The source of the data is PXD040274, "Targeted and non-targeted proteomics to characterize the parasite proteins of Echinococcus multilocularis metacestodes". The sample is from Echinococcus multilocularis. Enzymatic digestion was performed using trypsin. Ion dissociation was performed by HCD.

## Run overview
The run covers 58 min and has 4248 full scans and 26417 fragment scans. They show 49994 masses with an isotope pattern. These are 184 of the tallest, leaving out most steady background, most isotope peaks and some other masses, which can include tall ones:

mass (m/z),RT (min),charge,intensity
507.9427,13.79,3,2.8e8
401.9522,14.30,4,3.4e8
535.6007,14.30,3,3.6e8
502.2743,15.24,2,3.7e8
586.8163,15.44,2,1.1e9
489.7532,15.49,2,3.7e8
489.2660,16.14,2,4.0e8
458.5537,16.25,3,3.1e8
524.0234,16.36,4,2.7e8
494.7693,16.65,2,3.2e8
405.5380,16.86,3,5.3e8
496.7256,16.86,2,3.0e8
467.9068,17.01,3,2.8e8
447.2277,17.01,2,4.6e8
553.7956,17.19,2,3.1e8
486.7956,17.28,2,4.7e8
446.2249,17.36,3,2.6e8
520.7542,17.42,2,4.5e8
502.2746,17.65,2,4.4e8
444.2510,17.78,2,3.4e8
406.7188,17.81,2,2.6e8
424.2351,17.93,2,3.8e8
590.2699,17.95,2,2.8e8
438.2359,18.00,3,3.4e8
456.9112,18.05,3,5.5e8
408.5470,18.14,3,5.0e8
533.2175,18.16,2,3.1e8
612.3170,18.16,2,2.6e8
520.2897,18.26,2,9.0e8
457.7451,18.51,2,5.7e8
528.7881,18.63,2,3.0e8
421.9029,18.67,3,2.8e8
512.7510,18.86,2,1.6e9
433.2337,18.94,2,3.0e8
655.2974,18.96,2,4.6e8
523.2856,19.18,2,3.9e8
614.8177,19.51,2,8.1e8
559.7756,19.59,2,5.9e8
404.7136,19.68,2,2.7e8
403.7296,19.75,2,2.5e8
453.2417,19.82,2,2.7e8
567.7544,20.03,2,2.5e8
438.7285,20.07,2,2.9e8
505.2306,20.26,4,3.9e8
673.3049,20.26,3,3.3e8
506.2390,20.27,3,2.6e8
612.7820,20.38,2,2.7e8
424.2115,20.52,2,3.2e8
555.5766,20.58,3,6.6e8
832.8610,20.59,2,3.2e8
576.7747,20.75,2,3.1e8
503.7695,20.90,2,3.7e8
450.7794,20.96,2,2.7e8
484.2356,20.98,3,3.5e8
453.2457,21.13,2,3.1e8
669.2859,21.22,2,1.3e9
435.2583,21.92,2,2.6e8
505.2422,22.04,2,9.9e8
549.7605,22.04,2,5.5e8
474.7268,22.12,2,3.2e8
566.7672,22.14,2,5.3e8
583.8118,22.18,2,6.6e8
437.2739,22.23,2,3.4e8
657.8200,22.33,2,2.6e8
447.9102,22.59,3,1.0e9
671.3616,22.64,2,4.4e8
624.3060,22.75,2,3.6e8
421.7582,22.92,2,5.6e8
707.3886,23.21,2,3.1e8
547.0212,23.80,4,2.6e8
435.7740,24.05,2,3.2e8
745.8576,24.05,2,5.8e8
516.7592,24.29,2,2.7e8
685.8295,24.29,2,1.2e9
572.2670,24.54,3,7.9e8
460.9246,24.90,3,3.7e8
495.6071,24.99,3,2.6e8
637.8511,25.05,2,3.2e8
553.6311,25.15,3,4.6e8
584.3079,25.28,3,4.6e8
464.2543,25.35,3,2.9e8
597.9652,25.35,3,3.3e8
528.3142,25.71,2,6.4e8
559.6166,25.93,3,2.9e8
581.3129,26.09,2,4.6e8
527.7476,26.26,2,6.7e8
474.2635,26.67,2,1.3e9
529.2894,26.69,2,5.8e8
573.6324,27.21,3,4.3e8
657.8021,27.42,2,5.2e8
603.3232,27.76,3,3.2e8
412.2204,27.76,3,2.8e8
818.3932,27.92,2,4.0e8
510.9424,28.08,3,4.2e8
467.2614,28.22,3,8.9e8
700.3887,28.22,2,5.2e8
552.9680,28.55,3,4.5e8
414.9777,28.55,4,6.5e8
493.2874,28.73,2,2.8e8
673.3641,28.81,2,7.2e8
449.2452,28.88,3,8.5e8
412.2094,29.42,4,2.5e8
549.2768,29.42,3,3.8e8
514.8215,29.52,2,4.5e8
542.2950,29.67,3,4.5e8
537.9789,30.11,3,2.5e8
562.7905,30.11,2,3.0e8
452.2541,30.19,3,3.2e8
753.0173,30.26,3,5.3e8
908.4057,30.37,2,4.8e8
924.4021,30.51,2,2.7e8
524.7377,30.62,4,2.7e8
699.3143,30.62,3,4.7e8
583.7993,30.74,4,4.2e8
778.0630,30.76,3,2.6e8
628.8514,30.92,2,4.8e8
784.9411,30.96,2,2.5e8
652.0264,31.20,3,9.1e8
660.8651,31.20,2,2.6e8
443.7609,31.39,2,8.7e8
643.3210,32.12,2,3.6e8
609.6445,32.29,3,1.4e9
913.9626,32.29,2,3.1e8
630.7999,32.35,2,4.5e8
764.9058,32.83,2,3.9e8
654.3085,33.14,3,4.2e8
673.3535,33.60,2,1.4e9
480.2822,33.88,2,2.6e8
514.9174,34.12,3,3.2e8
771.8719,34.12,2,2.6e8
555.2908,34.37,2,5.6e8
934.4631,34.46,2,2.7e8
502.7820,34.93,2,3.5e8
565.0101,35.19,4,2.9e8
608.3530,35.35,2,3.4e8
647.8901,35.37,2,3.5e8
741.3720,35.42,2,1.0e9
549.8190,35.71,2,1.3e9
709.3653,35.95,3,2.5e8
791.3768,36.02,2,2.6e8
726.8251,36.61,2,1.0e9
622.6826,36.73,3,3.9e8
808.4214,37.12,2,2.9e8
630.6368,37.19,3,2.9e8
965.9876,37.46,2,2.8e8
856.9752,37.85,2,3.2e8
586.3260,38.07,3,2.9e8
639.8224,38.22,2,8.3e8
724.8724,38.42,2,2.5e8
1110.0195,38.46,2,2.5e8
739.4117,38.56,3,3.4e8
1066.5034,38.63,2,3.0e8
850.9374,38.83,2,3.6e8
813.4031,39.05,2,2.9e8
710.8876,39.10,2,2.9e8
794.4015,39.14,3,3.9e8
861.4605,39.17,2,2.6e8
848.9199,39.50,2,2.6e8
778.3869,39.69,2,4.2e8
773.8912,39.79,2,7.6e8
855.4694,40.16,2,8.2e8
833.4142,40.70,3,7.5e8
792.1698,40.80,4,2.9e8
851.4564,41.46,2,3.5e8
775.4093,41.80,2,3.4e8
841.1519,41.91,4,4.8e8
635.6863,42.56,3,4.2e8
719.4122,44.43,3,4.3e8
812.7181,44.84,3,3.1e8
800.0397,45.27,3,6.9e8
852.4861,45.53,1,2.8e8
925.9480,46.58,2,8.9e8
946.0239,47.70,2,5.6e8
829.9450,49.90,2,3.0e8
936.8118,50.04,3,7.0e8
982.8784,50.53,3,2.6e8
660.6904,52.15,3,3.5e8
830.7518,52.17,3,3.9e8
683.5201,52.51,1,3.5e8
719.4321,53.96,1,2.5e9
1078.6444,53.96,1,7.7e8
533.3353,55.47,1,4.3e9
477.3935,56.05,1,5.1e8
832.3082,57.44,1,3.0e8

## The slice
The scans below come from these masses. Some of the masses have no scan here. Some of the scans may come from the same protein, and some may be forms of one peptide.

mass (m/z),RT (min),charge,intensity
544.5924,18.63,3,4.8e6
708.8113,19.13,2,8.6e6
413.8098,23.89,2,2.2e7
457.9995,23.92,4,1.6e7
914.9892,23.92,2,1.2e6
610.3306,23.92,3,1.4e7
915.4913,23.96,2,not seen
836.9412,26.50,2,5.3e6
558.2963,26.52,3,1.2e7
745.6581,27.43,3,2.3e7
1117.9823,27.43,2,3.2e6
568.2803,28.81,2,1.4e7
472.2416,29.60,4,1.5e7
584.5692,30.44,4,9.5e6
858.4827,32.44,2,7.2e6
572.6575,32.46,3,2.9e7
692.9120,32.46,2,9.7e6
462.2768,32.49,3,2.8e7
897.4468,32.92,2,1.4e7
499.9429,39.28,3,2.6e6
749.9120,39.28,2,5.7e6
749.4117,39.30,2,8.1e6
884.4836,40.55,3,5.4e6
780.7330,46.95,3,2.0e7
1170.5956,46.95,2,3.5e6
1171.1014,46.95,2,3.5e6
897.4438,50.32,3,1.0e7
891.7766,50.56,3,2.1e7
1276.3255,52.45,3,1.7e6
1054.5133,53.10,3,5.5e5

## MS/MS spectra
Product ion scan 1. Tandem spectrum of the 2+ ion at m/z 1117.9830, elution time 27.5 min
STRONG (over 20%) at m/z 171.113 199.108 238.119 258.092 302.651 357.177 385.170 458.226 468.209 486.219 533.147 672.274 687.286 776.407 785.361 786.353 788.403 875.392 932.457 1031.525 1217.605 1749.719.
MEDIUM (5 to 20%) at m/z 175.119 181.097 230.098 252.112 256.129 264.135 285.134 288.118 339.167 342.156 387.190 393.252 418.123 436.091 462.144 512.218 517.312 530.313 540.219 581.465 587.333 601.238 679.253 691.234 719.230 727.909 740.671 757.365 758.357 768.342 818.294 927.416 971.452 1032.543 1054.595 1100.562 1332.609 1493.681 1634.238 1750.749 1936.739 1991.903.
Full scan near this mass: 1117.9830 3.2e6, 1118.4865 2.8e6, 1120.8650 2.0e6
Ions assigned:
393.25 → y3 +FVK
530.31 → y4 +H
587.33 → y5 +G
788.40 → y8 +GGS
932.46 → y10 +GS
1031.53 → y11 +V
1217.61 → y12 +W
199.11 → b2 +TP
357.18 → b4 +TG
486.22 → b5 +E
458.23 → y10-NH3^2+
181.10 → b2-H2O
339.17 → b4-H2O
468.21 → b5-H2O
171.11 → a2
230.10 → internal PC(cam)-CO
238.12 → internal PTG-H2O
256.13 → internal PTG
258.09 → internal PC(cam)
285.13 → internal HF
288.12 → internal TGE
342.16 → internal GHF
385.17 → internal PTGE
418.12 → internal PC(cam)C(cam)
462.14 → internal C(cam)DW
533.15 → internal PC(cam)C(cam)D
719.23 → internal PC(cam)C(cam)DW
818.29 → internal PC(cam)C(cam)DWV
Ranking:
- TPTGEPC(cam)C(cam)DWVGSGGSGHFVK (secure, 98%)
From: 6-phosphogluconate dehydrogenase, decarboxylating (EmuJ_000846400, A0A068Y8L0)

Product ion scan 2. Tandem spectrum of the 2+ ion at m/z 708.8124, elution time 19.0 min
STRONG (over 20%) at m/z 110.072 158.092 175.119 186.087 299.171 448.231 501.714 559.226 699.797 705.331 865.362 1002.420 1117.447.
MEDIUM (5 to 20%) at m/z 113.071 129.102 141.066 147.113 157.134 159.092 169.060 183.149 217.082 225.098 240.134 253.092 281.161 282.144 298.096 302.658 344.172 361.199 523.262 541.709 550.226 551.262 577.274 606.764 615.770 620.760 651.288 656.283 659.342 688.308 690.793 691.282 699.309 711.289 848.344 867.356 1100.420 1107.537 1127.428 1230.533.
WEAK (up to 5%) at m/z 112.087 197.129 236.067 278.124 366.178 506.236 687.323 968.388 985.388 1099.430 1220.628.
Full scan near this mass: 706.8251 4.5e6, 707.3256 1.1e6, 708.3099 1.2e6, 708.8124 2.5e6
Ions assigned:
175.12 → y1 +R
361.20 → y2 +W
448.23 → y3 +S
577.27 → y4 +E
705.33 → y5 +Q
865.36 → y6 +C(cam)
1002.42 → y7 +H
501.71 → y7^2+
1117.45 → y8 +D
559.23 → y8^2+
1230.53 → y9 +I
615.77 → y9^2+
651.29 → y10^2+ +A
186.09 → b2 +NA
299.17 → b3 +I
551.26 → b5 +DH
711.29 → b6 +C(cam)
968.39 → b8 +QE
344.17 → y2-NH3
687.32 → y5-H2O
688.31 → y5-NH3
985.39 → y7-NH3
1099.43 → y8-H2O
1100.42 → y8-NH3
550.23 → y8-H2O^2+
606.76 → y9-H2O^2+
169.06 → b2-NH3
281.16 → b3-H2O
282.14 → b3-NH3
158.09 → a2
523.26 → a5
699.31 → precursor-H2O^2+
699.80 → precursor-NH3^2+
217.08 → internal ES
225.10 → internal DH-CO
253.09 → internal DH
298.10 → internal HC(cam)
366.18 → internal IDH
110.07 → Imm-H
112.09 → Imm-R-NH3
159.09 → Imm-W
Ranking:
- NAIDHC(cam)QESWR with an M+1 precursor (secure, 99%)
From: 6-phosphogluconate dehydrogenase, decarboxylating (EmuJ_000846400, A0A068Y8L0)

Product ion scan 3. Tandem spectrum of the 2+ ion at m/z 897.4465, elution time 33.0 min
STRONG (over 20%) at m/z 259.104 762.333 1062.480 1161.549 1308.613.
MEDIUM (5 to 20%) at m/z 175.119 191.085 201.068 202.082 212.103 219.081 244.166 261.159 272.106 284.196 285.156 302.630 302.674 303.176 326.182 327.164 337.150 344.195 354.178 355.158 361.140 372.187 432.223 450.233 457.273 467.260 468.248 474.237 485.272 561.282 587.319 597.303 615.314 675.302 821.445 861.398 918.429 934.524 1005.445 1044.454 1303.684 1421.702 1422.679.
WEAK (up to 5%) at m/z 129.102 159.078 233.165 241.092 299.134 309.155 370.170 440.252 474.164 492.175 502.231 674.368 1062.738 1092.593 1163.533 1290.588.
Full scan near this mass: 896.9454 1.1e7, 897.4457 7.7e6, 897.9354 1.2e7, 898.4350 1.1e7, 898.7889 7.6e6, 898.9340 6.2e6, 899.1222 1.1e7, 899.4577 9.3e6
Ions assigned:
175.12 → y1 +R
303.18 → y3 +GA
432.22 → y4 +E
675.30 → y7 +GGE
762.33 → y8 +S
861.40 → y9 +V
918.43 → y10 +G
1005.45 → y11 +S
1062.48 → y12 +G
1161.55 → y13 +V
1308.61 → y14 +F
1421.70 → y15 +L
202.08 → b2 +SN
259.10 → b3 +G
372.19 → b4 +L
485.27 → b5 +L
1044.45 → y12-H2O
1290.59 → y14-H2O
241.09 → b3-H2O
354.18 → b4-H2O
355.16 → b4-NH3
467.26 → b5-H2O
468.25 → b5-NH3
615.31 → b6-NH3
344.20 → a4
457.27 → a5
233.17 → internal LF-CO
261.16 → internal LF
284.20 → internal GLL
285.16 → internal NGL
Ranking:
- SNGLLFVGSGVSGGEEGAR with an M+1 precursor (secure, 99%)
From: 6-phosphogluconate dehydrogenase, decarboxylating (EmuJ_000846400, A0A068Y8L0)

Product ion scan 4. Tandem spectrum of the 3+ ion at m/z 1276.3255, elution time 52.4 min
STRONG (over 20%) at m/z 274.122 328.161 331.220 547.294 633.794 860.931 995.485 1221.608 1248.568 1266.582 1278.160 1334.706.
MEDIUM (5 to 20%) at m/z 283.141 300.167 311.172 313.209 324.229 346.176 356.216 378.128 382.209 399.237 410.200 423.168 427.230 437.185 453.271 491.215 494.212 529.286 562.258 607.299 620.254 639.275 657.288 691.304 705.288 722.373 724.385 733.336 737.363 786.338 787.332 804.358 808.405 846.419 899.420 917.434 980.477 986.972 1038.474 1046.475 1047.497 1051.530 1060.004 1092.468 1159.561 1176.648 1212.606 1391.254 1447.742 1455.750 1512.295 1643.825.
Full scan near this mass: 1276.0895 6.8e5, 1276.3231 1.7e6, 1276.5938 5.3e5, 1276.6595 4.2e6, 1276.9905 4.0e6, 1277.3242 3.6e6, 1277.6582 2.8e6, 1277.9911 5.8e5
Ions assigned:
331.22 → y2 +RR
547.29 → y4 +TD
1266.58 → y12
633.79 → y12^2+
691.30 → y13^2+ +D
860.93 → y16^2+ +III
995.49 → y19^2+ +PGD
1060.00 → y20^2+ +E
1221.61 → y23^2+ +PLL
1278.16 → y24^2+ +I
1334.71 → y25^2+ +L
1391.25 → y26^2+ +I
1455.75 → y27^2+ +E
1512.30 → y28^2+ +I
328.16 → b4
427.23 → b5 +V
657.29 → b7 +DD
804.36 → b8 +F
917.43 → b9 +I
1046.48 → b10 +E
1159.56 → b11 +I
313.21 → y2-H2O
529.29 → y4-H2O
1248.57 → y12-H2O
986.97 → y19-NH3^2+
1212.61 → y23-H2O^2+
410.20 → b5-NH3
639.28 → b7-H2O
786.34 → b8-H2O
787.33 → b8-NH3
899.42 → b9-H2O
300.17 → a4
399.24 → a5
324.23 → internal LIP
356.22 → internal IEI
378.13 → internal DDF
453.27 → internal PLLE
491.22 → internal DDFI
Ranking:
- AGQAVDDFIEILIPLLEPGDIIIDGGNSAFADTDRR (probable, 90%)
From: 6-phosphogluconate dehydrogenase, decarboxylating (EmuJ_000846400, A0A068Y8L0)

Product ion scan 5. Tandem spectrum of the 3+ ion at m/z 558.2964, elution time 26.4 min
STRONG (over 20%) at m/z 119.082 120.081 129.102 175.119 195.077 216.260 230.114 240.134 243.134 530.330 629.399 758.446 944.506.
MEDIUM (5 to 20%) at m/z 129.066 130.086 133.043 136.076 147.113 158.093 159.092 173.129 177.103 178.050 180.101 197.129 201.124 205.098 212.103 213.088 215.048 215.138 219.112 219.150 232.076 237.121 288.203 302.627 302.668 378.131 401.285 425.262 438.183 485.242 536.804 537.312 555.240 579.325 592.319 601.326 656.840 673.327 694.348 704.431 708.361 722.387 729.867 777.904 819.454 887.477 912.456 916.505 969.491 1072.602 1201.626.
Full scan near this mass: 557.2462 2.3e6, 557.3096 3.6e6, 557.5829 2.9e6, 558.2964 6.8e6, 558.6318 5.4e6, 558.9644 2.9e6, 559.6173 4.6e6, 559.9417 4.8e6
Ions assigned:
175.12 → y1 +R
288.20 → y2 +I
401.29 → y3 +L
530.33 → y4 +E
629.40 → y5 +V
758.45 → y6 +E
887.48 → y7 +E
944.51 → y8 +G
1072.60 → y9 +K
536.80 → y9^2+
601.33 → y10^2+ +E
722.39 → y12^2+ +LE
230.11 → b2 +TQ
158.09 → y1-NH3
592.32 → y10-H2O^2+
656.84 → y11-H2O^2+
777.90 → y13-NH3^2+
212.10 → b2-H2O
213.09 → b2-NH3
Ranking:
- TQLEEKGEEVELIR (secure, 99%)
From: 6-phosphogluconate dehydrogenase, decarboxylating (EmuJ_000846400, A0A068Y8L0)

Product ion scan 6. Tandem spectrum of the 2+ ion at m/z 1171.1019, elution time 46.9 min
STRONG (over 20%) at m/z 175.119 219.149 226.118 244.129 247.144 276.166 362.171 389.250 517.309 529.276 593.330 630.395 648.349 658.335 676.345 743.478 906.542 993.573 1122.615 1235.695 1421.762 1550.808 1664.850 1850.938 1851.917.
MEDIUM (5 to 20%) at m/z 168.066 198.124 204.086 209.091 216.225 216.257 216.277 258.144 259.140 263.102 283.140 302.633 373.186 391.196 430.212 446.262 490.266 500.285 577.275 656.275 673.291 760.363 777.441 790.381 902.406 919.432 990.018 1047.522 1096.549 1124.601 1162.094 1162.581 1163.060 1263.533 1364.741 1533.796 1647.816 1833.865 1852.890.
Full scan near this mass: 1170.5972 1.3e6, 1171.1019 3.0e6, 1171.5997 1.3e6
Ions assigned:
175.12 → y1 +R
276.17 → y2 +T
389.25 → y3 +I
517.31 → y4 +Q
630.40 → y5 +I
743.48 → y6 +L
906.54 → y7 +Y
993.57 → y8 +S
1122.62 → y9 +E
1235.70 → y10 +L
1364.74 → y11 +E
1421.76 → y12 +G
1550.81 → y13 +E
1664.85 → y14 +N
1850.94 → y15 +W
990.02 → y16^2+ +K
1047.52 → y17^2+ +D
247.14 → b2 +VF
362.17 → b3 +D
490.27 → b4 +K
676.35 → b5 +W
790.38 → b6 +N
919.43 → b7 +E
259.14 → y2-NH3
500.29 → y4-NH3
1647.82 → y14-NH3
658.34 → b5-H2O
902.41 → b7-NH3
219.15 → a2
648.35 → a5
1162.09 → precursor-NH3^2+
244.13 → internal DK
263.10 → internal FD
391.20 → internal FDK
430.21 → internal DKW
577.28 → internal FDKW
Ranking:
- VFDKWNEGELESYLIQITR with an M+1 precursor (secure, 99%)
From: 6-phosphogluconate dehydrogenase, decarboxylating (EmuJ_000846400, A0A068Y8L0)

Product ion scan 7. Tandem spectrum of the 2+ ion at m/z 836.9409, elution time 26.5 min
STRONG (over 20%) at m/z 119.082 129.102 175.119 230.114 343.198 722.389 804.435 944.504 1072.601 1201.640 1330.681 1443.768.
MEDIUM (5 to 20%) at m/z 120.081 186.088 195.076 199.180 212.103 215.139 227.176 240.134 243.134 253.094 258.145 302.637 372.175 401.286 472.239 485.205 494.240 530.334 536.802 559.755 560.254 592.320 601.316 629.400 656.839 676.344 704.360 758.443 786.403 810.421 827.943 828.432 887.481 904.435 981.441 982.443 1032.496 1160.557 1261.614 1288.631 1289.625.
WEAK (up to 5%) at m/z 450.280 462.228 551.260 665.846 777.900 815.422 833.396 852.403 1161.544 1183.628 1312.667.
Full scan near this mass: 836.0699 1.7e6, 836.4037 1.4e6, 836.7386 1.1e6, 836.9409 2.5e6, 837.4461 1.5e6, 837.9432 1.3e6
Same neutral mass as scan 5, at another charge and at about the same time. Shared peaks include that scan's y4, y5, y6, y7, y8, y9, y9^2+ and y12^2+.
Ions assigned:
175.12 → y1 +R
401.29 → y3 +LI
530.33 → y4 +E
629.40 → y5 +V
758.44 → y6 +E
887.48 → y7 +E
944.50 → y8 +G
1072.60 → y9 +K
536.80 → y9^2+
1201.64 → y10 +E
1330.68 → y11 +E
665.85 → y11^2+
1443.77 → y12 +L
722.39 → y12^2+
230.11 → b2 +TQ
343.20 → b3 +L
472.24 → b4 +E
786.40 → b7 +EKG
1183.63 → y10-H2O
592.32 → y10-H2O^2+
1312.67 → y11-H2O
656.84 → y11-H2O^2+
777.90 → y13-NH3^2+
212.10 → b2-H2O
827.94 → precursor-H2O^2+
828.43 → precursor-NH3^2+
199.18 → internal LI-CO
215.14 → internal LE-CO
227.18 → internal LI
240.13 → internal EK-H2O
243.13 → internal LE
258.15 → internal EK
372.18 → internal LEE
Ranking:
- TQLEEKGEEVELIR (secure, 99%)
From: 6-phosphogluconate dehydrogenase, decarboxylating (EmuJ_000846400, A0A068Y8L0)

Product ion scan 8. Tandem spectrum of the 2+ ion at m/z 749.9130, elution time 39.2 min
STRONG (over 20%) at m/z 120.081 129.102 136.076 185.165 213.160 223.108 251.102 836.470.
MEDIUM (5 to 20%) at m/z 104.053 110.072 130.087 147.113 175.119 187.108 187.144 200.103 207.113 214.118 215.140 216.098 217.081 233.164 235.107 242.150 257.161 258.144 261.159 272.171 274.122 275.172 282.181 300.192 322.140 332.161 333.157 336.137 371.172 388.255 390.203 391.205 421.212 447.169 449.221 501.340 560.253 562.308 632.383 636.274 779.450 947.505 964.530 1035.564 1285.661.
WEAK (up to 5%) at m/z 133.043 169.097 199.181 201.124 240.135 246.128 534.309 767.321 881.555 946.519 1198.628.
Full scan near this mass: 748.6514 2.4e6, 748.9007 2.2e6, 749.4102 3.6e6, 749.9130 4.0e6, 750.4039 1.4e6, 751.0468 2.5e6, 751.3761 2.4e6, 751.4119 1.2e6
Ions assigned:
147.11 → y1 +K
275.17 → y2 +Q
388.26 → y3 +L
501.34 → y4 +L
632.38 → y5 +M
779.45 → y6 +F
836.47 → y7 +G
964.53 → y8 +Q
1035.56 → y9 +A
1198.63 → y10 +Y
1285.66 → y11 +S
213.16 → b2 +IV
300.19 → b3 +S
129.10 → y1-H2O
130.09 → y1-NH3
257.16 → y2-H2O
258.14 → y2-NH3
947.51 → y8-NH3
282.18 → b3-H2O
185.17 → a2
169.10 → internal VS-H2O
187.11 → internal VS
200.10 → internal AQ
207.11 → internal YA-CO
223.11 → internal SY-CO
235.11 → internal YA
242.15 → internal LQ
251.10 → internal SY
322.14 → internal SYA
333.16 → internal QGF
336.14 → internal GFM
449.22 → internal GFML
104.05 → Imm-M
120.08 → Imm-F
136.08 → Imm-Y
Ranking:
- IVSYAQGFMLLQK with an M+1 precursor (secure, 99%)
From: 6-phosphogluconate dehydrogenase, decarboxylating (EmuJ_000846400, A0A068Y8L0)

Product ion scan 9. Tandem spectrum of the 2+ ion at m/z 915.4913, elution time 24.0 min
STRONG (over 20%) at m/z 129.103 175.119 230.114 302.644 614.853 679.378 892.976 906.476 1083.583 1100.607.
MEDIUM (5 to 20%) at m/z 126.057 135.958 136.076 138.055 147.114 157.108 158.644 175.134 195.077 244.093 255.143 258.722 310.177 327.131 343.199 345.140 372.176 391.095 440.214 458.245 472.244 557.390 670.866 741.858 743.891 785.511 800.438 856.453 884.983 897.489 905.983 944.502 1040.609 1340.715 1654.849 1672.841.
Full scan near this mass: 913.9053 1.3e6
Ions assigned:
175.12 → y1 +R
557.39 → y4 +LIR
785.51 → y6 +VE
1100.61 → y9 +GEE
614.85 → y10^2+ +K
679.38 → y11^2+ +E
743.89 → y12^2+ +E
800.44 → y13^2+ +L
230.11 → b2 +TQ
343.20 → b3 +L
472.24 → b4 +E
1654.85 → b14
157.11 → y1-H2O
1083.58 → y9-NH3
1340.72 → y11-NH3
670.87 → y11-NH3^2+
905.98 → precursor-H2O^2+
906.48 → precursor-NH3^2+
372.18 → internal LEE
Ranking:
- TQLEEKGEEVELIRR with an M+1 precursor (secure, 99%)
From: 6-phosphogluconate dehydrogenase, decarboxylating (EmuJ_000846400, A0A068Y8L0)

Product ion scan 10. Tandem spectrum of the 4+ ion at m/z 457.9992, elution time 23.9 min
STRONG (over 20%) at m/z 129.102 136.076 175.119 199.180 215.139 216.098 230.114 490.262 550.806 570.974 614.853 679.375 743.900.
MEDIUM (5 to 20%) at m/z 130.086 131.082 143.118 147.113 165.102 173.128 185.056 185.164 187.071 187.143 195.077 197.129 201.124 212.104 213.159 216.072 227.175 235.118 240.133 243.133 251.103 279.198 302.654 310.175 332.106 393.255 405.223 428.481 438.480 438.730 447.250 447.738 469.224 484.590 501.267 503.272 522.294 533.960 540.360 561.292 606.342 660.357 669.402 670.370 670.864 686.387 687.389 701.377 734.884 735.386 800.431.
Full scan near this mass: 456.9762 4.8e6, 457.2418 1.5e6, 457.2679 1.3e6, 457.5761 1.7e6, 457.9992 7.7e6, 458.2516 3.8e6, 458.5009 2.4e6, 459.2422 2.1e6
Relative to scan 5, the neutral mass is about 156.10 Da heavier. The peaks in common include that scan's b2 and y1. Shifted by that mass, divided by the ion's charge: scan 5's y9^2+ to 614.85 (y10^2+ here), y10^2+ to 679.38 (y11^2+ here), y12^2+ to 800.43 (y13^2+ here).
Ions assigned:
175.12 → y1 +R
279.20 → y4^2+ +LIR
393.26 → y6^2+ +VE
522.29 → y8^2+ +EE
550.81 → y9^2+ +G
614.85 → y10^2+ +K
679.38 → y11^2+ +E
743.90 → y12^2+ +E
800.43 → y13^2+ +L
533.96 → y13^3+
230.11 → b2 +TQ
540.36 → y4-NH3
669.40 → y5-NH3
606.34 → y10-NH3^2+
670.37 → y11-H2O^2+
670.86 → y11-NH3^2+
734.88 → y12-H2O^2+
735.39 → y12-NH3^2+
212.10 → b2-H2O
Ranking:
- TQLEEKGEEVELIRR (secure, 99%)
From: 6-phosphogluconate dehydrogenase, decarboxylating (EmuJ_000846400, A0A068Y8L0)

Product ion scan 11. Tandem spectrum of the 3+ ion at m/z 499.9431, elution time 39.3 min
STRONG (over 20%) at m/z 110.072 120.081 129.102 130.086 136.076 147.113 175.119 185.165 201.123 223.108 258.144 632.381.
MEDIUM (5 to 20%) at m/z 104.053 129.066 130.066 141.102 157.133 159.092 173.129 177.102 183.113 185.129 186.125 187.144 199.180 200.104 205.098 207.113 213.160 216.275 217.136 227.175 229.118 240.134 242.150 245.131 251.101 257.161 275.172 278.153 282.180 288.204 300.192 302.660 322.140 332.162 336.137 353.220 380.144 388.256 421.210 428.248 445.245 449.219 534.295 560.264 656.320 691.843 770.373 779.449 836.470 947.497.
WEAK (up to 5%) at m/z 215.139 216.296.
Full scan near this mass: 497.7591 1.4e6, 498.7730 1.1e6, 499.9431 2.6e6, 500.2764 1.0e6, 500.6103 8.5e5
Ions assigned:
147.11 → y1 +K
275.17 → y2 +Q
388.26 → y3 +L
632.38 → y5 +ML
779.45 → y6 +F
836.47 → y7 +G
213.16 → b2 +IV
300.19 → b3 +S
534.30 → b5 +YA
129.10 → y1-H2O
130.09 → y1-NH3
257.16 → y2-H2O
258.14 → y2-NH3
947.50 → y8-NH3
282.18 → b3-H2O
445.25 → b4-H2O
185.17 → a2
177.10 → internal GF-CO
199.18 → internal LL-CO
200.10 → internal AQ
205.10 → internal GF
217.14 → internal ML-CO
223.11 → internal SY-CO
227.18 → internal LL
242.15 → internal LQ
245.13 → internal ML
251.10 → internal SY
322.14 → internal SYA
336.14 → internal GFM
421.21 → internal VSYA
449.22 → internal GFML
104.05 → Imm-M
120.08 → Imm-F
136.08 → Imm-Y
Ranking:
- IVSYAQGFMLLQK (secure, 99%)
From: 6-phosphogluconate dehydrogenase, decarboxylating (EmuJ_000846400, A0A068Y8L0)

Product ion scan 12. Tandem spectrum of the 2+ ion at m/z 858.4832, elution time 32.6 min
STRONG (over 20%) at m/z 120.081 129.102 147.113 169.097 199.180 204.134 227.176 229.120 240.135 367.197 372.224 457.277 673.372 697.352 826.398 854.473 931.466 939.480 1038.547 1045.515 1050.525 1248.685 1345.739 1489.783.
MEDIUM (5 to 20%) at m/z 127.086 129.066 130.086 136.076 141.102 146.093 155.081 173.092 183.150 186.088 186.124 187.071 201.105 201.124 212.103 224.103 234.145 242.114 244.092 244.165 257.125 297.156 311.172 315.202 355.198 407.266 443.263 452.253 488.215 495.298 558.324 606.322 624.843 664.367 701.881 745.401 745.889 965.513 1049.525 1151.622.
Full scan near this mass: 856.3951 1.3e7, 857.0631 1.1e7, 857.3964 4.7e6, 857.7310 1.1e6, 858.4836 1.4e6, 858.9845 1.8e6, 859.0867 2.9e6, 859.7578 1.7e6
Ions assigned:
147.11 → y1 +K
204.13 → y2 +G
367.20 → y3 +Y
495.30 → y4 +K
697.35 → y6 +SD
826.40 → y7 +E
939.48 → y8 +L
1038.55 → y9 +V
1151.62 → y10 +L
1248.69 → y11 +P
624.84 → y11^2+
1345.74 → y12 +P
673.37 → y12^2+
701.88 → y13^2+ +G
1489.78 → y14 +S
745.40 → y14^2+
227.18 → b2 +IL
129.10 → y1-H2O
130.09 → y1-NH3
186.12 → y2-H2O
664.37 → y12-H2O^2+
199.18 → a2
127.09 → internal GP-CO
155.08 → internal GP
201.12 → internal LS
224.10 → internal SGP-H2O
242.11 → internal SGP
355.20 → internal LSGP
407.27 → internal PPLV
136.08 → Imm-Y
Ranking:
- ILSGPPLVLESDKYGK (secure, 99%)
From: 6-phosphogluconate dehydrogenase, decarboxylating (EmuJ_000846400, A0A068Y8L0)

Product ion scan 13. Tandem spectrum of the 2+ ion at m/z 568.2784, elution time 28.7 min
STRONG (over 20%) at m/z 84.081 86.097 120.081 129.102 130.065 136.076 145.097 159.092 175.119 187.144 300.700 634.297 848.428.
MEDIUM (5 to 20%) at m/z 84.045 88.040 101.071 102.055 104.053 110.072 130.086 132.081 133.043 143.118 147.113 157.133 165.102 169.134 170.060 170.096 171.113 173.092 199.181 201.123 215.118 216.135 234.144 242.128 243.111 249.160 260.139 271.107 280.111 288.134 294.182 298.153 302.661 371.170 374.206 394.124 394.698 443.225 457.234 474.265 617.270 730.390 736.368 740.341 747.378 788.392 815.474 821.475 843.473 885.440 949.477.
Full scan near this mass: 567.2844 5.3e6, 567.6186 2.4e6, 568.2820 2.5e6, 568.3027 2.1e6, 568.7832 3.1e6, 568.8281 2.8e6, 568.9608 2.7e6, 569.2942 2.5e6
Ions assigned:
175.12 → y1 +R
474.27 → y4 +GLE
634.30 → y5 +C(cam)
747.38 → y6 +I
848.43 → y7 +T
949.48 → y8 +T
288.13 → b2 +WT
617.27 → y5-NH3
371.17 → b3-H2O
260.14 → a2
84.05 → Imm-E-H2O
86.10 → Imm-L/I
102.06 → Imm-E
133.04 → Imm-C(cam)
159.09 → Imm-W
Ranking:
- WTTIC(cam)GLER (probable, 90%)
From: 6-phosphogluconate dehydrogenase, decarboxylating (EmuJ_000846400, A0A068Y8L0)

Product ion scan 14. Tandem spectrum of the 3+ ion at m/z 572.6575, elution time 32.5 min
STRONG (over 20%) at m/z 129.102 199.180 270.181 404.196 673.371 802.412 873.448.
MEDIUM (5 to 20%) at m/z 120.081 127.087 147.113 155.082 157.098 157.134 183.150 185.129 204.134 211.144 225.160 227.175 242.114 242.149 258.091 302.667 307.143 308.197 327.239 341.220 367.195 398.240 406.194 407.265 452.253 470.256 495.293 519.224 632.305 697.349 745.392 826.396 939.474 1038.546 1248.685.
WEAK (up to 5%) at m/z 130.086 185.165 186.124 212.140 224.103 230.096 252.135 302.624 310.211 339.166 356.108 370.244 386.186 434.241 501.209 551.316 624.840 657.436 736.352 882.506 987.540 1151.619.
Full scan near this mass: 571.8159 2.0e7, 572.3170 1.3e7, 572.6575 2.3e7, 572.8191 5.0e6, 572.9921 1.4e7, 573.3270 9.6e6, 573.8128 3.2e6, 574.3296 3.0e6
The same neutral mass as scan 12, in a different charge state and at about the same time. The peaks in common include scan 12's y7, y8, y9, y10, y11, y11^2+, y12^2+ and y14^2+.
Ions assigned:
147.11 → y1 +K
204.13 → y2 +G
367.20 → y3 +Y
495.29 → y4 +K
697.35 → y6 +SD
826.40 → y7 +E
939.47 → y8 +L
1038.55 → y9 +V
1151.62 → y10 +L
1248.69 → y11 +P
624.84 → y11^2+
673.37 → y12^2+ +P
745.39 → y14^2+ +SG
227.18 → b2 +IL
129.10 → y1-H2O
130.09 → y1-NH3
186.12 → y2-H2O
199.18 → a2
224.10 → internal SGP-H2O
242.11 → internal SGP
252.14 → internal GPP
308.20 → internal PPL
310.21 → internal PLV
339.17 → internal SGPP
407.27 → internal PPLV
Ranking:
- ILSGPPLVLESDKYGK (secure, 99%)
From: 6-phosphogluconate dehydrogenase, decarboxylating (EmuJ_000846400, A0A068Y8L0)
Probable co-eluting peptide: GVIAGLIDPC(cam)K/2 at m/z 571.82, with b2 157.10, b3 270.18, y2 307.14, b4 341.22, b5 398.24, y3 404.20, y4 519.22, y5 632.31, y7 802.41, y8 873.45

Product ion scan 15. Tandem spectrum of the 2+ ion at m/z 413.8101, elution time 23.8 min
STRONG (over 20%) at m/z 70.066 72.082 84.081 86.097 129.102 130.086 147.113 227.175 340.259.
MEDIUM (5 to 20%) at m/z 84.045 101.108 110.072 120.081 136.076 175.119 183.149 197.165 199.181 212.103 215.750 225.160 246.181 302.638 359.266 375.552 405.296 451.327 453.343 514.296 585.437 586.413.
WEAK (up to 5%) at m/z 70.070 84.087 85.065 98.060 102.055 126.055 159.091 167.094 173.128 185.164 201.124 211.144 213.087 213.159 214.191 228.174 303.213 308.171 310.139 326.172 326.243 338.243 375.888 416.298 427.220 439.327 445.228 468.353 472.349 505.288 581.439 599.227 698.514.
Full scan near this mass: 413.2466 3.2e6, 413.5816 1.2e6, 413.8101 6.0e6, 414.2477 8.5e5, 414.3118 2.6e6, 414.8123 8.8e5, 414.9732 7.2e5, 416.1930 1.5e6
Ions assigned:
147.11 → y1 +K
246.18 → y2 +V
359.27 → y3 +L
472.35 → y4 +I
585.44 → y5 +I
698.51 → y6 +I
468.35 → b4
581.44 → b5 +L
129.10 → y1-H2O
130.09 → y1-NH3
225.16 → b2-NH3
338.24 → b3-NH3
451.33 → b4-NH3
101.11 → a1
214.19 → a2
405.30 → precursor-NH3^2+
326.24 → internal ILV
340.26 → internal III
439.33 → internal IILV
453.34 → internal IIIL
72.08 → Imm-V
84.08 → Imm-K-NH3
86.10 → Imm-L/I
Ranking:
- KIIILVK (secure, 99%)
From: 6-phosphogluconate dehydrogenase, decarboxylating (EmuJ_000846400, A0A068Y8L0)

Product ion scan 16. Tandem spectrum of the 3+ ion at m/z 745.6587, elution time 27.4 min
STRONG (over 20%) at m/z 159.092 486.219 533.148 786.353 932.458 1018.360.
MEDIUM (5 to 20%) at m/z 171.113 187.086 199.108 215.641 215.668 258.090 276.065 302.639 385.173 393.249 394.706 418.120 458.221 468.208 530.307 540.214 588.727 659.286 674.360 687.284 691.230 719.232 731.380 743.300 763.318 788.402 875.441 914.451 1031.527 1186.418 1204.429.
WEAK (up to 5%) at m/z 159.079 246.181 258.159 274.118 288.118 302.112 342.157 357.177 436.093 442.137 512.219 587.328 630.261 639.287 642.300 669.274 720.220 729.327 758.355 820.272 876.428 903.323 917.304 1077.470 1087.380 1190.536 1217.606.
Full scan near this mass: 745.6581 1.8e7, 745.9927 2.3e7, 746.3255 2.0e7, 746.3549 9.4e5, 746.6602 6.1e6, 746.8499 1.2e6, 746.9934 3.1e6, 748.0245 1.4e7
The same neutral mass as scan 1, in a different charge state and at about the same time. The peaks in common include that scan's b5, y3, y4, y5, y8, y10, y11 and y12.
Ions assigned:
246.18 → y2 +VK
393.25 → y3 +F
530.31 → y4 +H
587.33 → y5 +G
674.36 → y6 +S
731.38 → y7 +G
788.40 → y8 +G
394.71 → y8^2+
875.44 → y9 +S
932.46 → y10 +G
1031.53 → y11 +V
1217.61 → y12 +W
199.11 → b2 +TP
357.18 → b4 +TG
486.22 → b5 +E
743.30 → b7 +PC(cam)
903.32 → b8 +C(cam)
1018.36 → b9 +D
1204.43 → b10 +W
914.45 → y10-H2O
458.22 → y10-NH3^2+
468.21 → b5-H2O
1186.42 → b10-H2O
171.11 → a2
258.09 → internal PC(cam)
274.12 → internal DW-CO
276.07 → internal C(cam)D
288.12 → internal TGE
302.11 → internal DW
342.16 → internal GHF
385.17 → internal PTGE
418.12 → internal PC(cam)C(cam)
436.09 → internal C(cam)C(cam)D
533.15 → internal PC(cam)C(cam)D
159.09 → Imm-W
Ranking:
- TPTGEPC(cam)C(cam)DWVGSGGSGHFVK (secure, 99%)
From: 6-phosphogluconate dehydrogenase, decarboxylating (EmuJ_000846400, A0A068Y8L0)

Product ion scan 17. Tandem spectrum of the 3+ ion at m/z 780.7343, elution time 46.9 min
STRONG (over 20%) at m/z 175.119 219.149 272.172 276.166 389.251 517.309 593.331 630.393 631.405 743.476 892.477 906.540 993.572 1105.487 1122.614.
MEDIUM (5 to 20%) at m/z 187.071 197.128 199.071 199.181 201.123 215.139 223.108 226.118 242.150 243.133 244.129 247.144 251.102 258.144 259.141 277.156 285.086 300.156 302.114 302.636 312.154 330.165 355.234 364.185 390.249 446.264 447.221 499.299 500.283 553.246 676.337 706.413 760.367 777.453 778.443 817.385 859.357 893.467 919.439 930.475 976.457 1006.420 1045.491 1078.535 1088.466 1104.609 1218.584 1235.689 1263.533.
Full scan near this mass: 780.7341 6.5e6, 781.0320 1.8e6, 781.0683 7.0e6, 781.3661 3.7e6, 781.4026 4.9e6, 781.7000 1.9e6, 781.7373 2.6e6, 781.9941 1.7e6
Ions assigned:
175.12 → y1 +R
276.17 → y2 +T
389.25 → y3 +I
517.31 → y4 +Q
630.39 → y5 +I
743.48 → y6 +L
906.54 → y7 +Y
993.57 → y8 +S
1122.61 → y9 +E
1235.69 → y10 +L
247.14 → b2 +VF
919.44 → b7
976.46 → b8 +G
1105.49 → b9 +E
553.25 → b9^2+
1218.58 → b10 +L
259.14 → y2-NH3
499.30 → y4-H2O
500.28 → y4-NH3
1104.61 → y9-H2O
330.17 → b5-NH3^2+
1088.47 → b9-NH3
219.15 → a2
187.07 → internal EG
197.13 → internal IT-H2O
215.14 → internal IT
223.11 → internal SY-CO
242.15 → internal IQ
243.13 → internal EL
244.13 → internal DK
251.10 → internal SY
277.16 → internal YL
300.16 → internal GEL
355.23 → internal LIQ
364.19 → internal SYL
Ranking:
- VFDKWNEGELESYLIQITR (secure, 99%)
From: 6-phosphogluconate dehydrogenase, decarboxylating (EmuJ_000846400, A0A068Y8L0)

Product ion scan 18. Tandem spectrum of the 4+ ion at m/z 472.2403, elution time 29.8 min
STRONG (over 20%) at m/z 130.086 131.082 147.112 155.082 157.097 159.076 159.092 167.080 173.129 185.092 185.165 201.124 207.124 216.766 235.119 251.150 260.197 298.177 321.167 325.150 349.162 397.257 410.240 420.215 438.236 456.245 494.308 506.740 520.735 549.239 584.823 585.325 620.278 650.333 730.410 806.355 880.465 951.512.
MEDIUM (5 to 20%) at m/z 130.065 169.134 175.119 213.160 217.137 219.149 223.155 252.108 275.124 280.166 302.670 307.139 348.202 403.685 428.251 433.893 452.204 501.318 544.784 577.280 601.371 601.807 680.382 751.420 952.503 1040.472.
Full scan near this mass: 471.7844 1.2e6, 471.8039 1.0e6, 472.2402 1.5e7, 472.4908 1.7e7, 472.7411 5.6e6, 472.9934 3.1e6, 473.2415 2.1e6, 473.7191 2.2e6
Ions assigned:
147.11 → y1 +K
260.20 → y2 +I
397.26 → y3 +H
494.31 → y4 +P
680.38 → y5 +W
751.42 → y6 +A
251.15 → y6^3+
880.47 → y7 +E
951.51 → y8 +A
544.78 → y9^2+ +H
601.81 → y11^2+ +GG
650.33 → y12^2+ +P
433.89 → y12^3+
159.08 → b2 +TG
456.25 → b5 +PSL
130.09 → y1-NH3
325.15 → b4-H2O
438.24 → b5-H2O
131.08 → a2
428.25 → a5
252.11 → internal GGH
280.17 → internal PSL-H2O
298.18 → internal PSL
348.20 → internal PHI
349.16 → internal PGGH
549.24 → internal PGGHAE
159.09 → Imm-W
Ranking:
- TGPSLMPGGHAEAWPHIK (secure, 99%)
From: 6-phosphogluconate dehydrogenase, decarboxylating (EmuJ_000846400, A0A068Y8L0)

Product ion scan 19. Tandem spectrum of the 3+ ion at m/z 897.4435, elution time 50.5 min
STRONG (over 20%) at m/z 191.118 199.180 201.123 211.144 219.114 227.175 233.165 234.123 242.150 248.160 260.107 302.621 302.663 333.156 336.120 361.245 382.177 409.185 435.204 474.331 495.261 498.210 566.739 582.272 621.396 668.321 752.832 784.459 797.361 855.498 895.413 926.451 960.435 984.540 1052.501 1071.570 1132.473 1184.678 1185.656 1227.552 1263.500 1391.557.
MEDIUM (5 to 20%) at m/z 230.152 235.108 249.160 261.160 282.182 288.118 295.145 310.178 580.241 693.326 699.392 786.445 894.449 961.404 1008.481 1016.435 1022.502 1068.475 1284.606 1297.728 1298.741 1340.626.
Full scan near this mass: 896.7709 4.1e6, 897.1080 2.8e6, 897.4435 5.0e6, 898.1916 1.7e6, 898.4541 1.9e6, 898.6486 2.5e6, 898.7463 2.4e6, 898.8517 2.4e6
Ions assigned:
248.16 → y2 +TK
361.25 → y3 +L
474.33 → y4 +L
621.40 → y5 +F
784.46 → y6 +Y
855.50 → y7 +A
984.54 → y8 +E
1071.57 → y9 +S
1297.73 → y11 +LI
498.21 → b4
668.32 → b6 +GI
797.36 → b7 +E
960.44 → b8 +Y
1132.47 → b10 +GD
566.74 → b10^2+
1263.50 → b11 +M
1391.56 → b12 +Q
752.83 → b13^2+ +L
230.15 → y2-H2O
1068.48 → b10-CH4SO
219.11 → a2
199.18 → internal LI-CO
201.12 → internal IS
227.18 → internal LI
233.17 → internal FL-CO
235.11 → internal AY
242.15 → internal QL
260.11 → internal MQ
261.16 → internal FL
288.12 → internal SEA
336.12 → internal YGD
382.18 → internal AYF
495.26 → internal AYFL
1298.74 → y11 iso1
Ranking:
- M(ox)VHNGIEYGDMQLISEAYFLLTK with an M+2 precursor (secure, 99%)
From: 6-phosphogluconate dehydrogenase, decarboxylating (EmuJ_000846400, A0A068Y8L0)

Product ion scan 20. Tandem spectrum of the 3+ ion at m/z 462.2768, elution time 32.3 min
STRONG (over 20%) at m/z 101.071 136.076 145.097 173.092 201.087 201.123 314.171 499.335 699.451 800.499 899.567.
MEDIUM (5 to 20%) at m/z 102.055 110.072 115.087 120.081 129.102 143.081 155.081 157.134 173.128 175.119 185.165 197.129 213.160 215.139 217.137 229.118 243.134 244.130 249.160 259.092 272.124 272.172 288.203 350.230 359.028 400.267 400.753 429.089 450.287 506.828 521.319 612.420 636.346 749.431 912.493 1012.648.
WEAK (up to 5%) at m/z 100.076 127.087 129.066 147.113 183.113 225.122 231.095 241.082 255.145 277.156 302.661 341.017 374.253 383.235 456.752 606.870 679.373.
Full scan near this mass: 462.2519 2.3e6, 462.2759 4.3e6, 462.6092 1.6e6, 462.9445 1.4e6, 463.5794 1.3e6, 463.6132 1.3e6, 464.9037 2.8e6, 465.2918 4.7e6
Ions assigned:
175.12 → y1 +R
272.17 → y2 +P
400.27 → y3 +K
499.34 → y4 +V
612.42 → y5 +L
699.45 → y6 +S
350.23 → y6^2+
800.50 → y7 +T
400.75 → y7^2+
899.57 → y8 +V
450.29 → y8^2+
1012.65 → y9 +L
506.83 → y9^2+
606.87 → y11^2+ +AE
173.09 → b2 +TA
244.13 → b3 +A
255.15 → y2-NH3
155.08 → b2-H2O
145.10 → a2
115.09 → internal AA-CO
143.08 → internal AA
173.13 → internal VT-CO
183.11 → internal VT-H2O
185.17 → internal LV-CO
201.09 → internal AE
201.12 → internal VT
213.16 → internal LV
215.14 → internal EL-CO
225.12 → internal EL-H2O
243.13 → internal EL
272.12 → internal AAE
314.17 → internal AEL
102.06 → Imm-E
Ranking:
- TAAELVTSLVKPR (secure, 99%)
From: 6-phosphogluconate dehydrogenase, decarboxylating (EmuJ_000846400, A0A068Y8L0)

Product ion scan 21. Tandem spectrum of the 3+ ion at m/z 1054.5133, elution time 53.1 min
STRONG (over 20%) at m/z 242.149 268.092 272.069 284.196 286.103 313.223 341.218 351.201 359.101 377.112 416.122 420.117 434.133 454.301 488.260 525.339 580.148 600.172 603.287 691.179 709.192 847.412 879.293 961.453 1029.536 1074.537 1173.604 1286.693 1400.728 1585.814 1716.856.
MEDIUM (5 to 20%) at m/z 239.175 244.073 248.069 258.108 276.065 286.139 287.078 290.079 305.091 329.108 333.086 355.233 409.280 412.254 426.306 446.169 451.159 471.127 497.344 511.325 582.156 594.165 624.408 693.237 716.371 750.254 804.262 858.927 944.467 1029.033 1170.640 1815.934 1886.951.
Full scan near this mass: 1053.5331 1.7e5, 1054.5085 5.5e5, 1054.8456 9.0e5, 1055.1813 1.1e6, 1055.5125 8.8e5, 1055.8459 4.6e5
Ions assigned:
351.20 → y3 +GFK
488.26 → y4 +H
603.29 → y5 +D
716.37 → y6 +L
847.41 → y7 +M
961.45 → y8 +N
1074.54 → y9 +L
1173.60 → y10 +V
1286.69 → y11 +L
1400.73 → y12 +N
1585.81 → y14 +GQ
1716.86 → y15 +M
858.93 → y15^2+
1815.93 → y16 +V
1886.95 → y17 +A
1029.03 → y19^2+ +GL
1170.64 → y22^2+ +GLI
290.08 → b2 +(ac)-SC(cam)
377.11 → b3 +S
434.13 → b4 +G
594.17 → b5 +C(cam)
709.19 → b6 +D
879.29 → b8 +IG
272.07 → b2-H2O
359.10 → b3-H2O
416.12 → b4-H2O
691.18 → b6-H2O
804.26 → b7-H2O
242.15 → internal GLA
248.07 → internal C(cam)S
276.07 → internal C(cam)D
284.20 → internal IGL
286.14 → internal DIG
287.08 → internal C(cam)SG-H2O
305.09 → internal C(cam)SG
333.09 → internal GC(cam)D
341.22 → internal GLIG
355.23 → internal IGLA
420.12 → internal SGC(cam)D
446.17 → internal GC(cam)DI
1029.54 → y19^2+ iso1
Ranking:
- (ac)-SC(cam)SGC(cam)DIGLIGLAVMGQNLVLNMLDHGFK (secure, 99%)
From: 6-phosphogluconate dehydrogenase, decarboxylating (EmuJ_000846400, A0A068Y8L0)

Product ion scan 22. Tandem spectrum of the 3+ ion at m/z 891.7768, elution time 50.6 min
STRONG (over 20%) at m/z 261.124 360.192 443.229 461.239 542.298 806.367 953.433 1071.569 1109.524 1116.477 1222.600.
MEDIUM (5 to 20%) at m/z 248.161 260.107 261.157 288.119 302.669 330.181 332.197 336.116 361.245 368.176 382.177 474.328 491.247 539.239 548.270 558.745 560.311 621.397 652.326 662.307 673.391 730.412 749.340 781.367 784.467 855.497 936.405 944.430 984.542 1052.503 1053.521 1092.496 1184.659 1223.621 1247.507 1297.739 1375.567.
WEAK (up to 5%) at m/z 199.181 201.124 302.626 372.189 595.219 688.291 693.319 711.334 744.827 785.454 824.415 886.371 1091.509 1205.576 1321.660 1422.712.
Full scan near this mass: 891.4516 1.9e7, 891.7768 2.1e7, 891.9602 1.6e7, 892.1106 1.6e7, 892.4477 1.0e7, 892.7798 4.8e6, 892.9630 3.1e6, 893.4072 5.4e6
Ions assigned:
248.16 → y2 +TK
361.25 → y3 +L
474.33 → y4 +L
621.40 → y5 +F
784.47 → y6 +Y
855.50 → y7 +A
984.54 → y8 +E
1071.57 → y9 +S
1184.66 → y10 +I
1297.74 → y11 +L
368.18 → b3 +MVH
539.24 → b5 +NG
652.33 → b6 +I
781.37 → b7 +E
944.43 → b8 +Y
1116.48 → b10 +GD
558.75 → b10^2+
1247.51 → b11 +M
1375.57 → b12 +Q
688.29 → b12^2+
744.83 → b13^2+ +L
382.18 → b7-H2O^2+
288.12 → internal SEA
336.12 → internal YGD
Ranking:
- MVHNGIEYGDMQLISEAYFLLTK with an M+1 precursor (secure, 99%)
From: 6-phosphogluconate dehydrogenase, decarboxylating (EmuJ_000846400, A0A068Y8L0)

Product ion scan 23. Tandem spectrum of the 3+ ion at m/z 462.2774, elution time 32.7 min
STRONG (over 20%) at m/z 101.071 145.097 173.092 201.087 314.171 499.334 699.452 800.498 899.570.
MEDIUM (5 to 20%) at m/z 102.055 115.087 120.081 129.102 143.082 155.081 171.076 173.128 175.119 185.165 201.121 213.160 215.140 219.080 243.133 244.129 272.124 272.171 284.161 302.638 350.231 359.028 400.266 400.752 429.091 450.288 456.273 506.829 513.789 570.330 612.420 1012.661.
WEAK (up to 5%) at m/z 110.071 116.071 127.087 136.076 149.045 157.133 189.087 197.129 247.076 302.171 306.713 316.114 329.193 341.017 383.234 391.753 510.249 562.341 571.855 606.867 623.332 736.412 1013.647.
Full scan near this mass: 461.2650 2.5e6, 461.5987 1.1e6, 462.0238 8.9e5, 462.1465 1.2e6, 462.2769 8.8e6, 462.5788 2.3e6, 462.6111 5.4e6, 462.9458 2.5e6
Same precursor as scan 20 and at about the same time. Shared peaks include scan 20's y6^2+, y7, y7^2+, y8, y8^2+, y9, y9^2+ and y11^2+.
Ions assigned:
175.12 → y1 +R
272.17 → y2 +P
400.27 → y3 +K
499.33 → y4 +V
612.42 → y5 +L
306.71 → y5^2+
699.45 → y6 +S
350.23 → y6^2+
800.50 → y7 +T
400.75 → y7^2+
899.57 → y8 +V
450.29 → y8^2+
1012.66 → y9 +L
506.83 → y9^2+
606.87 → y11^2+ +AE
173.09 → b2 +TA
244.13 → b3 +A
562.34 → y10-H2O^2+
155.08 → b2-H2O
145.10 → a2
456.27 → precursor-H2O^3+
115.09 → internal AA-CO
143.08 → internal AA
171.08 → internal TS-H2O
185.17 → internal LV-CO
189.09 → internal TS
201.09 → internal AE
213.16 → internal LV
215.14 → internal EL-CO
243.13 → internal EL
272.12 → internal AAE
284.16 → internal TSL-H2O
302.17 → internal TSL
314.17 → internal AEL
102.06 → Imm-E
Ranking:
- TAAELVTSLVKPR (secure, 99%)
From: 6-phosphogluconate dehydrogenase, decarboxylating (EmuJ_000846400, A0A068Y8L0)

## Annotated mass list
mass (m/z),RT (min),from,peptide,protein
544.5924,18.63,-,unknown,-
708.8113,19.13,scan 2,NAIDHC(cam)QESWR with an M+1 precursor,"6-phosphogluconate dehydrogenase, decarboxylating (A0A068Y8L0)"
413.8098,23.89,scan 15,KIIILVK,"6-phosphogluconate dehydrogenase, decarboxylating (A0A068Y8L0)"
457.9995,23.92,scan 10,TQLEEKGEEVELIRR,"6-phosphogluconate dehydrogenase, decarboxylating (A0A068Y8L0)"
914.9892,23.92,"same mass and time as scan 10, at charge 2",TQLEEKGEEVELIRR,"6-phosphogluconate dehydrogenase, decarboxylating (A0A068Y8L0)"
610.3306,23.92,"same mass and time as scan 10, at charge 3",TQLEEKGEEVELIRR,"6-phosphogluconate dehydrogenase, decarboxylating (A0A068Y8L0)"
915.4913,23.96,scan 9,TQLEEKGEEVELIRR with an M+1 precursor,"6-phosphogluconate dehydrogenase, decarboxylating (A0A068Y8L0)"
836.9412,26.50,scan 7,TQLEEKGEEVELIR,"6-phosphogluconate dehydrogenase, decarboxylating (A0A068Y8L0)"
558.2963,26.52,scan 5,TQLEEKGEEVELIR,"6-phosphogluconate dehydrogenase, decarboxylating (A0A068Y8L0)"
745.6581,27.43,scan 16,TPTGEPC(cam)C(cam)DWVGSGGSGHFVK,"6-phosphogluconate dehydrogenase, decarboxylating (A0A068Y8L0)"
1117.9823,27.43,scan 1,TPTGEPC(cam)C(cam)DWVGSGGSGHFVK,"6-phosphogluconate dehydrogenase, decarboxylating (A0A068Y8L0)"
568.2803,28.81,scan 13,WTTIC(cam)GLER,"6-phosphogluconate dehydrogenase, decarboxylating (A0A068Y8L0)"
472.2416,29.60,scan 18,TGPSLMPGGHAEAWPHIK,"6-phosphogluconate dehydrogenase, decarboxylating (A0A068Y8L0)"
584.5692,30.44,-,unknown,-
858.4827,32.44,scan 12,ILSGPPLVLESDKYGK,"6-phosphogluconate dehydrogenase, decarboxylating (A0A068Y8L0)"
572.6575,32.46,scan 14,ILSGPPLVLESDKYGK,"6-phosphogluconate dehydrogenase, decarboxylating (A0A068Y8L0)"
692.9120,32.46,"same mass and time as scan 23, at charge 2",TAAELVTSLVKPR,"6-phosphogluconate dehydrogenase, decarboxylating (A0A068Y8L0)"
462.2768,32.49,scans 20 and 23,TAAELVTSLVKPR,"6-phosphogluconate dehydrogenase, decarboxylating (A0A068Y8L0)"
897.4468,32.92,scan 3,SNGLLFVGSGVSGGEEGAR with an M+1 precursor,"6-phosphogluconate dehydrogenase, decarboxylating (A0A068Y8L0)"
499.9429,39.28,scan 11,IVSYAQGFMLLQK,"6-phosphogluconate dehydrogenase, decarboxylating (A0A068Y8L0)"
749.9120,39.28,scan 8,IVSYAQGFMLLQK with an M+1 precursor,"6-phosphogluconate dehydrogenase, decarboxylating (A0A068Y8L0)"
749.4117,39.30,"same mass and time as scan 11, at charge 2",IVSYAQGFMLLQK,"6-phosphogluconate dehydrogenase, decarboxylating (A0A068Y8L0)"
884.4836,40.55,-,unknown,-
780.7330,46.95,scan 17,VFDKWNEGELESYLIQITR,"6-phosphogluconate dehydrogenase, decarboxylating (A0A068Y8L0)"
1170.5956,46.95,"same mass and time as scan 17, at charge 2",VFDKWNEGELESYLIQITR,"6-phosphogluconate dehydrogenase, decarboxylating (A0A068Y8L0)"
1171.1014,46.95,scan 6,VFDKWNEGELESYLIQITR with an M+1 precursor,"6-phosphogluconate dehydrogenase, decarboxylating (A0A068Y8L0)"
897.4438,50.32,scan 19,M(ox)VHNGIEYGDMQLISEAYFLLTK with an M+2 precursor,"6-phosphogluconate dehydrogenase, decarboxylating (A0A068Y8L0)"
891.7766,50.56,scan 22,MVHNGIEYGDMQLISEAYFLLTK with an M+1 precursor,"6-phosphogluconate dehydrogenase, decarboxylating (A0A068Y8L0)"
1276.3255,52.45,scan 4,AGQAVDDFIEILIPLLEPGDIIIDGGNSAFADTDRR,"6-phosphogluconate dehydrogenase, decarboxylating (A0A068Y8L0)"
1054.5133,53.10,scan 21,(ac)-SC(cam)SGC(cam)DIGLIGLAVMGQNLVLNMLDHGFK,"6-phosphogluconate dehydrogenase, decarboxylating (A0A068Y8L0)"

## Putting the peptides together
- Scans 1, 2, 3, 4, 5, 6, 7, 8, 9, 10, 11, 12, 13, 14, 15, 16, 17, 18, 19, 20, 21, 22 and 23: 15 peptides of 6-phosphogluconate dehydrogenase, decarboxylating (EmuJ_000846400, A0A068Y8L0). These scans cover residues 2-30, 59-114, 120-156, 166-209, 221-239, 268-276, 305-335, 342-354 and 407-417 of its 493 residues.